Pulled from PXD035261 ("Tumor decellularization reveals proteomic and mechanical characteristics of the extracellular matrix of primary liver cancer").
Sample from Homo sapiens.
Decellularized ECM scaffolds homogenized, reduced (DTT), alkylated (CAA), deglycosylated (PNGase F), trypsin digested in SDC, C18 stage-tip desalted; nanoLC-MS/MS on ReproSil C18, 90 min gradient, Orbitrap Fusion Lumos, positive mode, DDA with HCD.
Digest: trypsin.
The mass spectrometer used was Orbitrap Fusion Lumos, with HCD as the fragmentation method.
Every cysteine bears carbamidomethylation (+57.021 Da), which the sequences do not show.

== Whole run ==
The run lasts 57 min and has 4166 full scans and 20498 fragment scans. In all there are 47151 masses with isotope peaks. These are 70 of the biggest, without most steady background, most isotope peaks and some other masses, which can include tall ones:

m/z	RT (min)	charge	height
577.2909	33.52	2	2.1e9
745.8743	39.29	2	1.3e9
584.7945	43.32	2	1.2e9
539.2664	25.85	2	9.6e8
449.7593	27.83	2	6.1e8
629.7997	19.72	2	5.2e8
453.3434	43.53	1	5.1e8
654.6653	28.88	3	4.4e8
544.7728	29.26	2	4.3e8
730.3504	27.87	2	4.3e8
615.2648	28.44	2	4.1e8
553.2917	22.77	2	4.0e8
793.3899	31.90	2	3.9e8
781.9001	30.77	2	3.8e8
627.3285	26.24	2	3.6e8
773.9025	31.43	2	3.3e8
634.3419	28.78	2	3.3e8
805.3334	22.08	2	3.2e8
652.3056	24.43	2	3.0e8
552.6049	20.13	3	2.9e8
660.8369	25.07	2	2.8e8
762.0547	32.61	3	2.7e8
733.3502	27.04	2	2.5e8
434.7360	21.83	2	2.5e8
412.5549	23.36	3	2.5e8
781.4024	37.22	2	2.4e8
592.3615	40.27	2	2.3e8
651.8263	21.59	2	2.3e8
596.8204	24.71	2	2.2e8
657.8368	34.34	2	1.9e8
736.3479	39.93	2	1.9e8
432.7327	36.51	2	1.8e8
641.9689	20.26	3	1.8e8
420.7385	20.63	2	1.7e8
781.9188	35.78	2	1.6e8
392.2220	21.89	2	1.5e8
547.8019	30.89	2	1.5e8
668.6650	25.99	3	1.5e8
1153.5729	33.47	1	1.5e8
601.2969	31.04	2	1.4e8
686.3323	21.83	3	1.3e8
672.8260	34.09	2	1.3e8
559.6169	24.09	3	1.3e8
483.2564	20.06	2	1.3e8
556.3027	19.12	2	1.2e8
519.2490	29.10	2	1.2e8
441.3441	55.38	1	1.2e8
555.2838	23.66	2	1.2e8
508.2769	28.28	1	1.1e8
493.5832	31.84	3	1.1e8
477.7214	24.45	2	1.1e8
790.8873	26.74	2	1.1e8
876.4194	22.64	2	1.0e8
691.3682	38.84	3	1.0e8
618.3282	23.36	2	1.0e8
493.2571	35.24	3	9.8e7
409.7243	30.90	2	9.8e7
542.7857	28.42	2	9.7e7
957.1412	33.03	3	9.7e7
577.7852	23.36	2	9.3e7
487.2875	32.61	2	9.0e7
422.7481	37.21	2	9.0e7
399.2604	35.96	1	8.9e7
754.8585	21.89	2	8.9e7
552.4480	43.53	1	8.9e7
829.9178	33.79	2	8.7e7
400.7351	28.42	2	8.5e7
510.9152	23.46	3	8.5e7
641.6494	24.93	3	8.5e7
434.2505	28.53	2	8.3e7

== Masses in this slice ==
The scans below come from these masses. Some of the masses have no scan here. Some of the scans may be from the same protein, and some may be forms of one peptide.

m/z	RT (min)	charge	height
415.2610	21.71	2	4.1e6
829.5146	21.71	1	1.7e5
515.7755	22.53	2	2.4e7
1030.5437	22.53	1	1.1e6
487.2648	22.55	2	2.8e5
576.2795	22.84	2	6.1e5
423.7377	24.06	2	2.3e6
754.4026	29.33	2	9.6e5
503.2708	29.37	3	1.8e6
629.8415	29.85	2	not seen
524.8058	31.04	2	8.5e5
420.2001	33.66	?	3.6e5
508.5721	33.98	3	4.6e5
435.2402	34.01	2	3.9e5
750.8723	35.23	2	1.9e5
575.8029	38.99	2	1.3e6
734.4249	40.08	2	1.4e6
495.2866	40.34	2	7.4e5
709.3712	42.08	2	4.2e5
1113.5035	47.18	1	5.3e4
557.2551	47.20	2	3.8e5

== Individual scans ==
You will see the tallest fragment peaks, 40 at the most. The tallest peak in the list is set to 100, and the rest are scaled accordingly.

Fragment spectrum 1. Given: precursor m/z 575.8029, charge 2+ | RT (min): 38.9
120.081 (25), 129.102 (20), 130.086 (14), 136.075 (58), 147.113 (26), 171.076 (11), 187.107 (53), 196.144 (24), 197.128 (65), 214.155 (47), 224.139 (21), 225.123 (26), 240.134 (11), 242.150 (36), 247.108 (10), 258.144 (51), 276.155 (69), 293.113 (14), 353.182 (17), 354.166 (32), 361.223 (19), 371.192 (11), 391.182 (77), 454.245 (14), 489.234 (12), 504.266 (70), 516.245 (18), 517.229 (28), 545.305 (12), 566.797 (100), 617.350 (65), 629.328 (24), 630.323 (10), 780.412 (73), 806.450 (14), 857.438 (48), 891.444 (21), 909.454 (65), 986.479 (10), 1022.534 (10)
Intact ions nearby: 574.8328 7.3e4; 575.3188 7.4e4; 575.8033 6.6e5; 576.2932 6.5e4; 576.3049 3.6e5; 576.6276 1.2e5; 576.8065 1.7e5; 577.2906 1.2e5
Ranked matches: {"QLEYLIDEK": "99%"}
Protein: Tyrosine aminotransferase (TAT, P17735)
Fragment annotation: 129.102 (y1-H2O), 130.086 (y1-NH3), 136.075 (imm(Y)), 147.113 (y1), 214.155 (a2), 224.139 (b2-H2O), 225.123 (b2-NH3), 242.150 (b2), 258.144 (y2-H2O), 276.155 (y2), 293.113 (internal-EY), 353.182 (b3-H2O), 354.166 (b3-NH3), 371.192 (b3), 391.182 (y3), 504.266 (y4), 516.245 (b4-H2O), 517.229 (b4-NH3), 566.797 (parent-H2O++), 617.350 (y5), 629.328 (b5-H2O), 780.412 (y6), 857.438 (b7-H2O), 891.444 (y7-H2O), 909.454 (y7), 986.479 (b8-H2O), 1022.534 (y8)

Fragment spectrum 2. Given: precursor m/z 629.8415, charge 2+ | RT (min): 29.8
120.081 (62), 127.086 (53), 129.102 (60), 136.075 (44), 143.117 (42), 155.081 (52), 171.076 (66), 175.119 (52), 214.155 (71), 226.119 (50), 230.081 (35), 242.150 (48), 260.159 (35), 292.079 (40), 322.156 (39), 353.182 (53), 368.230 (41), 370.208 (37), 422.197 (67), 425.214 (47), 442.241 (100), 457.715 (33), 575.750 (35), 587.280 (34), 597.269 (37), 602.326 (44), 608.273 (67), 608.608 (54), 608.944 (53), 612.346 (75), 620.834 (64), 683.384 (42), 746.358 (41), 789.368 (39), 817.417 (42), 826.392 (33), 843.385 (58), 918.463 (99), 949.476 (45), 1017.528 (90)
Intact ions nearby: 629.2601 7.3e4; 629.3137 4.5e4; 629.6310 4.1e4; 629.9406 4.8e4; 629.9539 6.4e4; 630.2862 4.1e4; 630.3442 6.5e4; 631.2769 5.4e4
Ranked matches: {"QLVTSQIDAQR": "99%"}
Protein: THO complex subunit 4 (ALYREF, Q86V81)
Fragment annotation: 175.119 (y1), 214.155 (a2), 242.150 (b2), 602.326 (y5), 620.834 (parent-H2O++), 817.417 (y7), 918.463 (y8), 1017.528 (y9)

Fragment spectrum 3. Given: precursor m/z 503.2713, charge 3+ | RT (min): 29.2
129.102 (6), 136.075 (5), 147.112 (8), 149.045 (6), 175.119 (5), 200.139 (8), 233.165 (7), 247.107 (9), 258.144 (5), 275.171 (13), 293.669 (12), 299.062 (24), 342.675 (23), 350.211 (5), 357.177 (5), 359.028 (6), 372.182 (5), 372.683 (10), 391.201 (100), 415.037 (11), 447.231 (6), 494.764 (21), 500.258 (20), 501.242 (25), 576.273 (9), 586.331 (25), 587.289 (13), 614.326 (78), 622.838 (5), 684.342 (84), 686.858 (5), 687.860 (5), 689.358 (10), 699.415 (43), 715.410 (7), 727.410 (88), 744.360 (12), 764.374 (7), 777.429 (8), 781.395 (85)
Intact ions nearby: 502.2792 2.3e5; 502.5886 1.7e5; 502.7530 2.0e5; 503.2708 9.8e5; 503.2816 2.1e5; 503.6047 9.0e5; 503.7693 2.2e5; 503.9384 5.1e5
Ranked matches: {"TRDQLLPPSPNNR": "99%"}
Protein: Collagen alpha-1(VI) chain (COL6A1, P12109)
Fragment annotation: 175.119 (y1), 342.675 (y6++), 357.177 (internal-DQL), 391.201 (y7++), 500.258 (y4), 501.242 (b4), 586.331 (a5), 587.289 (y5), 614.326 (b5), 684.342 (y6), 699.415 (a6), 727.410 (b6), 764.374 (y7-NH3), 781.395 (y7)

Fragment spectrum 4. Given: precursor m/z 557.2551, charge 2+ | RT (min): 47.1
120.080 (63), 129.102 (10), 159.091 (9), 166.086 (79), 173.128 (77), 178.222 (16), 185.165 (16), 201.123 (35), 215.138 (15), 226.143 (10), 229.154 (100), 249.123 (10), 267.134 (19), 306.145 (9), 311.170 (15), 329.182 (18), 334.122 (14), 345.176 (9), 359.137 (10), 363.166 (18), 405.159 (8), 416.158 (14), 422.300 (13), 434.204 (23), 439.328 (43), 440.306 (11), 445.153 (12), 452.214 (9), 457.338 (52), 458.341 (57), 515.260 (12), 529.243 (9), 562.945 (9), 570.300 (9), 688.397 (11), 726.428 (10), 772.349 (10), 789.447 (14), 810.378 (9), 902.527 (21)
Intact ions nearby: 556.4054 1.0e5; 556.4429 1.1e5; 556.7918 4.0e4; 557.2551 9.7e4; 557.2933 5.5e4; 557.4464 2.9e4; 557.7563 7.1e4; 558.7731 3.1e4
Ranked matches: {"SLQWM[Oxidation]AGGTF": "95%"}
Protein: Collagen alpha-1(VI) chain (COL6A1, P12109)
Fragment annotation: 120.080 (imm(F)), 159.091 (imm(W)), 166.086 (y1), 173.128 (a2), 201.123 (b2), 249.123 (y2-H2O), 267.134 (y2), 306.145 (y3-H2O), 311.170 (b3-H2O), 329.182 (b3), 334.122 (internal-WM[Oxidation]), 363.166 (y4-H2O), 405.159 (internal-WM[Oxidation]A), 434.204 (y5-H2O), 452.214 (y5), 515.260 (b4), 772.349 (b7-H2O)

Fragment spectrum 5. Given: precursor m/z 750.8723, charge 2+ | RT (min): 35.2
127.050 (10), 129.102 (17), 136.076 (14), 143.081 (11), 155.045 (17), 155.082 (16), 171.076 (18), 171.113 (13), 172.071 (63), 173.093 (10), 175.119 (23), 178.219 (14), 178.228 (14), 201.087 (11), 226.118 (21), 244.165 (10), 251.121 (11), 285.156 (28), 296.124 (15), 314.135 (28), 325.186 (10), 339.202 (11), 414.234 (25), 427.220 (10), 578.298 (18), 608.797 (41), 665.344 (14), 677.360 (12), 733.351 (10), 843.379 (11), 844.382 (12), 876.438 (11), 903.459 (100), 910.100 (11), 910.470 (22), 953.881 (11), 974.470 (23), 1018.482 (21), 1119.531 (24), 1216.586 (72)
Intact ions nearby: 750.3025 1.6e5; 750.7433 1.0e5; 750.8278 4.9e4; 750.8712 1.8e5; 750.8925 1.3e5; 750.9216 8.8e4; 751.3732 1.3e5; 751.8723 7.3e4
Ranked matches: {"GNLPTDPEVTQAMK": "99%"}
Protein: Tyrosine aminotransferase (TAT, P17735)
Fragment annotation: 129.102 (y1-H2O), 155.045 (b2-NH3), 172.071 (b2), 285.156 (b3), 296.124 (internal-PTD-H2O), 314.135 (internal-PTD), 325.186 (internal-NLP), 427.220 (internal-LPTD), 578.298 (y5), 608.797 (y11++), 665.344 (y12++), 677.360 (y6), 903.459 (y8), 1018.482 (y9), 1119.531 (y10), 1216.586 (y11)

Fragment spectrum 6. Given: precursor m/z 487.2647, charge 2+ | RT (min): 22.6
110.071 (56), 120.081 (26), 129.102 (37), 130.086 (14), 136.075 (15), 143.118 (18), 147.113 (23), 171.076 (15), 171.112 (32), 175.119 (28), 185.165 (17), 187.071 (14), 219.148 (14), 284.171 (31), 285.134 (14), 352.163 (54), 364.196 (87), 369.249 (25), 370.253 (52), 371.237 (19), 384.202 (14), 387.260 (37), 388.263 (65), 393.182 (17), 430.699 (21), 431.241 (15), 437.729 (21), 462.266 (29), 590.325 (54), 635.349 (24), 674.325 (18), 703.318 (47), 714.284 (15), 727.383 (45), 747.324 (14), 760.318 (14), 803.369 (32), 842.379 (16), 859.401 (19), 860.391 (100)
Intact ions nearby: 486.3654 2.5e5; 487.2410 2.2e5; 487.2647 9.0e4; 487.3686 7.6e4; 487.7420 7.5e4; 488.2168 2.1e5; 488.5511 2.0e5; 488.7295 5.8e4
Ranked matches: {"VFHQTVSR": "99%"}
Protein: Collagen alpha-1(VI) chain (COL6A1, P12109)
Fragment annotation: 110.071 (imm(H)), 120.081 (imm(F)), 175.119 (y1), 219.148 (a2), 364.196 (y6++), 384.202 (b3), 437.729 (y7++), 462.266 (y4), 590.325 (y5), 727.383 (y6)

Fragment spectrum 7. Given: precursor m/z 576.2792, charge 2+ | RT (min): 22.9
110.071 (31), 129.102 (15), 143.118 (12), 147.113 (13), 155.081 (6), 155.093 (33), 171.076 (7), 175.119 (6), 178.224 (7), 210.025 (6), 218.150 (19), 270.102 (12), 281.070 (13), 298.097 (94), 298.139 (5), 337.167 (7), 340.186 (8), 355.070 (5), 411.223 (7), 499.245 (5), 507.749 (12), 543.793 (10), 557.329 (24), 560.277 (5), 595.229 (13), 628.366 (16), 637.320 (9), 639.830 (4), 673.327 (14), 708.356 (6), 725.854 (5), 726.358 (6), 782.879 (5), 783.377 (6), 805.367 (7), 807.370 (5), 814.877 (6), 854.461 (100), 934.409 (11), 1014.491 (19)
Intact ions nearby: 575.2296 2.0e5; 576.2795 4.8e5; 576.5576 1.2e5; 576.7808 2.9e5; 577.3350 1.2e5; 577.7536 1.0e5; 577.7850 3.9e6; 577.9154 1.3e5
Ranked matches: {"HCPEAPLEAK": "99%"}
Protein: Tyrosine aminotransferase (TAT, P17735)
Fragment annotation: 110.071 (imm(H)), 129.102 (y1-H2O), 147.113 (y1), 218.150 (y2), 270.102 (a2), 298.097 (b2), 298.139 (internal-PEA), 340.186 (internal-PLE), 411.223 (internal-EAPL), 507.749 (y9++), 557.329 (y5), 595.229 (b5), 628.366 (y6), 637.320 (internal-PEAPLE), 805.367 (b7), 854.461 (y8), 934.409 (b8), 1014.491 (y9)

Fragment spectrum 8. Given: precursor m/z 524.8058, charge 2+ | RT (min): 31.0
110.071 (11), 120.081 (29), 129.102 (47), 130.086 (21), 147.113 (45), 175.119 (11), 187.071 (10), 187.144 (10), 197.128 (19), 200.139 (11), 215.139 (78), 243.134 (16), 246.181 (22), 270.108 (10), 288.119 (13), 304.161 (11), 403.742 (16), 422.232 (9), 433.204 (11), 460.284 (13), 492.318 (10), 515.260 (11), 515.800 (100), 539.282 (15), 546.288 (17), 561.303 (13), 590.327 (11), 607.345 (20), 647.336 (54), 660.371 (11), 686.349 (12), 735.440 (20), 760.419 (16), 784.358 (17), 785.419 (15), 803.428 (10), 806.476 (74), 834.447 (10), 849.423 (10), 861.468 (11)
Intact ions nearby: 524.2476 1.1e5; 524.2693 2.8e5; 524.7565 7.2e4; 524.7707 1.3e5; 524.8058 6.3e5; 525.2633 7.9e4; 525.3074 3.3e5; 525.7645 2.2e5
Ranked matches: {"EIAKDFVVK": "99%"}
Protein: Collagen alpha-1(VI) chain (COL6A1, P12109)
Fragment annotation: 120.081 (imm(F)), 129.102 (y1-H2O), 130.086 (y1-NH3), 147.113 (y1), 200.139 (internal-AK), 215.139 (a2), 243.134 (b2), 246.181 (y2), 403.742 (y7++), 460.284 (y8++), 492.318 (y4), 515.800 (parent-H2O++), 539.282 (b5-H2O), 607.345 (y5), 686.349 (b6-H2O), 735.440 (y6), 785.419 (b7-H2O), 803.428 (b7), 806.476 (y7)

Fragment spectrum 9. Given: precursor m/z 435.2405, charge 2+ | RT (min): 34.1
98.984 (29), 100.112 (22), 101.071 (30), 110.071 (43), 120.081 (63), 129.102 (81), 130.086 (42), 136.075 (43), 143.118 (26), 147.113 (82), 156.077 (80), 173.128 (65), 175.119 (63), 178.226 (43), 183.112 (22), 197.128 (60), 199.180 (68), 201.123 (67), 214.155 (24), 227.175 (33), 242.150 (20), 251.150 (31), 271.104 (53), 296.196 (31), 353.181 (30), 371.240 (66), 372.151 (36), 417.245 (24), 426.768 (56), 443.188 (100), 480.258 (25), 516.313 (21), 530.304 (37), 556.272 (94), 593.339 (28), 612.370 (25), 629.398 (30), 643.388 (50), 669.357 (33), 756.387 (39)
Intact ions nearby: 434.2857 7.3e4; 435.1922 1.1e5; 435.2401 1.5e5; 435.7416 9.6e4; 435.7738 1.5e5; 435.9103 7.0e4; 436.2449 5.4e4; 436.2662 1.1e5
Ranked matches: {"LSIIATDH": "99%"}
Protein: Collagen alpha-1(VI) chain (COL6A1, P12109)
Fragment annotation: 110.071 (imm(H)), 156.077 (y1), 173.128 (a2), 183.112 (b2-H2O), 201.123 (b2), 271.104 (y2), 296.196 (b3-H2O), 372.151 (y3), 443.188 (y4), 556.272 (y5), 669.357 (y6), 756.387 (y7)

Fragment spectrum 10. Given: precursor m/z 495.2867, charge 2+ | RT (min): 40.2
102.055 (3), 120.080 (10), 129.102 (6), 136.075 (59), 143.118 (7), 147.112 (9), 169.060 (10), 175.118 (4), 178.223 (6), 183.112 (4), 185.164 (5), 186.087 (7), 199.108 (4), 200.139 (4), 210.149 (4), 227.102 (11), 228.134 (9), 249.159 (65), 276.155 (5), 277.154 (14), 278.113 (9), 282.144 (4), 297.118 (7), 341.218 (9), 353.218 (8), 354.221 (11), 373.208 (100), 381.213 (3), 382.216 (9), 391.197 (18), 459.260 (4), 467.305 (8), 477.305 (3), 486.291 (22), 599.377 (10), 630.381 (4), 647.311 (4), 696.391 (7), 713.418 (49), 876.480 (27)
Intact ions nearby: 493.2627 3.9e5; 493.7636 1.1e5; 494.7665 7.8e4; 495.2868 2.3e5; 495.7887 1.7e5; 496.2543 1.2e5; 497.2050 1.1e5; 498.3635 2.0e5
Ranked matches: {"LYNLLPEK": "99%"}
Protein: Tyrosine aminotransferase (TAT, P17735)
Fragment annotation: 102.055 (imm(E)), 129.102 (y1-H2O), 136.075 (imm(Y)), 147.112 (y1), 199.108 (internal-PE-CO), 200.139 (internal-NL-CO), 227.102 (internal-PE), 228.134 (internal-NL), 249.159 (a2), 276.155 (y2), 277.154 (b2), 278.113 (internal-YN), 341.218 (internal-NLL), 373.208 (y3), 391.197 (b3), 486.291 (y4), 599.377 (y5), 696.391 (y6-NH3), 713.418 (y6), 876.480 (y7)

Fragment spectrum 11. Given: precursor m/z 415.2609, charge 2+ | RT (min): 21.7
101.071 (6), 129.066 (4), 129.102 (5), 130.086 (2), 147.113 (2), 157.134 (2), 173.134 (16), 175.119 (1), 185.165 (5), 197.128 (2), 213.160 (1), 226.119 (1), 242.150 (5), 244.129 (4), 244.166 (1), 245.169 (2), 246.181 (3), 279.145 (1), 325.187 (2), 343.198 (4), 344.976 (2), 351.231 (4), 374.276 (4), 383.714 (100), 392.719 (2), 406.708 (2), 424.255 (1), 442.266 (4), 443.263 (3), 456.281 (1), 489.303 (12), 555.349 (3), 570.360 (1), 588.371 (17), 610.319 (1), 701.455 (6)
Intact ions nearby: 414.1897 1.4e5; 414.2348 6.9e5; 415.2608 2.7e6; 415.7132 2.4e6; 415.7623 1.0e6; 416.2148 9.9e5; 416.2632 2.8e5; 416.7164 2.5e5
Ranked matches: {"GALVDKVK": "99%"}
Protein: Collagen alpha-1(VI) chain (COL6A1, P12109)
Fragment annotation: 101.071 (a2), 129.066 (b2), 129.102 (y1-H2O), 130.086 (y1-NH3), 147.113 (y1), 242.150 (b3), 246.181 (y2), 343.198 (internal-VDK), 351.231 (y6++), 374.276 (y3), 442.266 (internal-VDKV), 456.281 (internal-LVDK), 489.303 (y4), 570.360 (y5-H2O), 588.371 (y5), 701.455 (y6)

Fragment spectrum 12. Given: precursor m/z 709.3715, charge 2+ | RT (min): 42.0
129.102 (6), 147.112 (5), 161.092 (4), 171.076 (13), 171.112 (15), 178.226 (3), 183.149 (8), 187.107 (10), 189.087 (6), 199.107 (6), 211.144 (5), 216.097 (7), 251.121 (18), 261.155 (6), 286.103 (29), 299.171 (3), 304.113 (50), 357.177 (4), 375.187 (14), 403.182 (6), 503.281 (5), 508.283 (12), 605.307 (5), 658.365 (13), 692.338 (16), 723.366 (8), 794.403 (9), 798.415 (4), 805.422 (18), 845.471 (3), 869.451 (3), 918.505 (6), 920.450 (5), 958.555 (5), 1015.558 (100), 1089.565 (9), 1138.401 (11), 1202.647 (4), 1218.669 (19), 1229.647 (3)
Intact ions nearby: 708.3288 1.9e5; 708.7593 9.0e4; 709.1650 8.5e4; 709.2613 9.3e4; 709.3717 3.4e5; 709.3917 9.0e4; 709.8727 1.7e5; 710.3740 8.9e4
Ranked matches: {"STDVPILSCGGLAK": "99%"}
Protein: Tyrosine aminotransferase (TAT, P17735)
Fragment annotation: 129.102 (y1-H2O), 147.112 (y1), 161.092 (a2), 171.076 (b2-H2O), 171.112 (internal-GL), 183.149 (internal-PI-CO), 189.087 (b2), 211.144 (internal-PI), 286.103 (b3-H2O), 299.171 (internal-GGLA), 304.113 (b3), 375.187 (a4), 403.182 (b4), 508.283 (y10++), 605.307 (y6), 692.338 (y7), 805.422 (y8), 918.505 (y9), 1015.558 (y10), 1229.647 (y12)

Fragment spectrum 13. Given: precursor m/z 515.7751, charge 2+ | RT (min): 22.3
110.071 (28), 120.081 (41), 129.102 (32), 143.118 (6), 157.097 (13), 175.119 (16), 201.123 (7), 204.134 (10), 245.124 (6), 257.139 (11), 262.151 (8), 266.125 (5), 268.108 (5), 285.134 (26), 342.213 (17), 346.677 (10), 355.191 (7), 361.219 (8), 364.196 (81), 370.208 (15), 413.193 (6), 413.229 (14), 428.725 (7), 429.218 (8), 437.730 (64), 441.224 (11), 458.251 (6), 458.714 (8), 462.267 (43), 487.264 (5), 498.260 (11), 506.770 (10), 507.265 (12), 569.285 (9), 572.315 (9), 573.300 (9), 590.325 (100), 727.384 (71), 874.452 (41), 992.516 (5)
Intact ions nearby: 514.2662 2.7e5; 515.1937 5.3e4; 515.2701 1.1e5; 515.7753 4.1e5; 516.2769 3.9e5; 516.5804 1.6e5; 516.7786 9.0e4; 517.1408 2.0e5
Compared with scan 6, this peptide measures about 57.02 Da heavier. The two peak together, so the shorter may have broken off the longer in the ion source. Shared peaks include scan 6's y1, y4, y5, y6, y6++ and y7++. Shifted by that mass: scan 6's b3 to 441.224 (b4 here).
Ranked matches: {"GVFHQTVSR": "99%"}
Protein: Collagen alpha-1(VI) chain (COL6A1, P12109)
Fragment annotation: 110.071 (imm(H)), 120.081 (imm(F)), 129.102 (a2), 157.097 (b2), 175.119 (y1), 201.123 (internal-TV), 245.124 (y2-NH3), 257.139 (internal-FH-CO), 262.151 (y2), 266.125 (internal-HQ), 285.134 (internal-FH), 355.191 (y6-H2O++), 361.219 (y3), 364.196 (y6++), 413.193 (internal-FHQ), 413.229 (a4), 429.218 (y7-NH3++), 437.730 (y7++), 441.224 (b4), 462.267 (y4), 487.264 (y8++), 506.770 (parent-H2O++), 507.265 (parent-NH3++), 569.285 (b5), 572.315 (y5-H2O), 573.300 (y5-NH3), 590.325 (y5), 727.384 (y6), 874.452 (y7)

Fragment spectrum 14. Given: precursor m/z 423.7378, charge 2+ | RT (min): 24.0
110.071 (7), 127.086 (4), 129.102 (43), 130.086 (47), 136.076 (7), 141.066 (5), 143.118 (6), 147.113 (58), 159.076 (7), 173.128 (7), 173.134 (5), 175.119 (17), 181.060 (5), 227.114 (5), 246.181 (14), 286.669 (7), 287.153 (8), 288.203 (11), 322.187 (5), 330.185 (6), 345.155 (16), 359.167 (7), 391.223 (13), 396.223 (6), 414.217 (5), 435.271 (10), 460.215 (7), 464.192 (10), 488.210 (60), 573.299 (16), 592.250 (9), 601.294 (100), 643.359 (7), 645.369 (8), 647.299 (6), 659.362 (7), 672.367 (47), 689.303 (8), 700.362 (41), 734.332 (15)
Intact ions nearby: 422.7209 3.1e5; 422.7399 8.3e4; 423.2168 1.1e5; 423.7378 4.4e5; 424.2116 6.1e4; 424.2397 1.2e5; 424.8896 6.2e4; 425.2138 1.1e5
Ranked matches: {"SRDELVK": "95%"}
Protein: Collagen alpha-1(VI) chain (COL6A1, P12109)
Fragment annotation: 129.102 (y1-H2O), 130.086 (y1-NH3), 147.113 (y1), 227.114 (b2-NH3), 246.181 (y2), 359.167 (b3), 460.215 (a4), 488.210 (b4), 573.299 (a5), 601.294 (b5), 672.367 (a6), 700.362 (b6)

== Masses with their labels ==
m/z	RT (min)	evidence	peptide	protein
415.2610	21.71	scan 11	GALVDKVK	COL6A1
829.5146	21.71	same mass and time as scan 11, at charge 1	GALVDKVK	COL6A1
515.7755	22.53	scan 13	GVFHQTVSR	COL6A1
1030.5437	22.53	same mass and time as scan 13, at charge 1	GVFHQTVSR	COL6A1
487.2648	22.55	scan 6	VFHQTVSR	COL6A1
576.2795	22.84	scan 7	HCPEAPLEAK	TAT
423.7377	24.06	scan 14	SRDELVK	COL6A1
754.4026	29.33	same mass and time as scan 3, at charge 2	TRDQLLPPSPNNR	COL6A1
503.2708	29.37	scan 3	TRDQLLPPSPNNR	COL6A1
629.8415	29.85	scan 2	QLVTSQIDAQR	ALYREF
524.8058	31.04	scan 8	EIAKDFVVK	COL6A1
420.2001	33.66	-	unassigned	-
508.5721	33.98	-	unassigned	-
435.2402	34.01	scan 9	LSIIATDH	COL6A1
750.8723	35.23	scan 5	GNLPTDPEVTQAMK	TAT
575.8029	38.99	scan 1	QLEYLIDEK	TAT
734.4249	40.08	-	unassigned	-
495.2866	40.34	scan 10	LYNLLPEK	TAT
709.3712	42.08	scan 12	STDVPILSCGGLAK	TAT
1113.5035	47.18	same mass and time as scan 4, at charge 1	SLQWM[Oxidation]AGGTF	COL6A1
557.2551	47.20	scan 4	SLQWM[Oxidation]AGGTF	COL6A1

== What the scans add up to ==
- Scans 1, 5, 7, 10 and 12: 5 peptides of Tyrosine aminotransferase (TAT, P17735). These scans cover residues 85-98, 127-136, 185-192, 200-208 and 267-280 of its 454 residues.
- Scans 3, 4, 6, 8, 9, 11, 13 and 14: 8 peptides of Collagen alpha-1(VI) chain (COL6A1, P12109). These scans cover residues 56-63, 200-207, 632-640, 646-652, 693-702, 710-722 and 1015-1023 of its 1028 residues.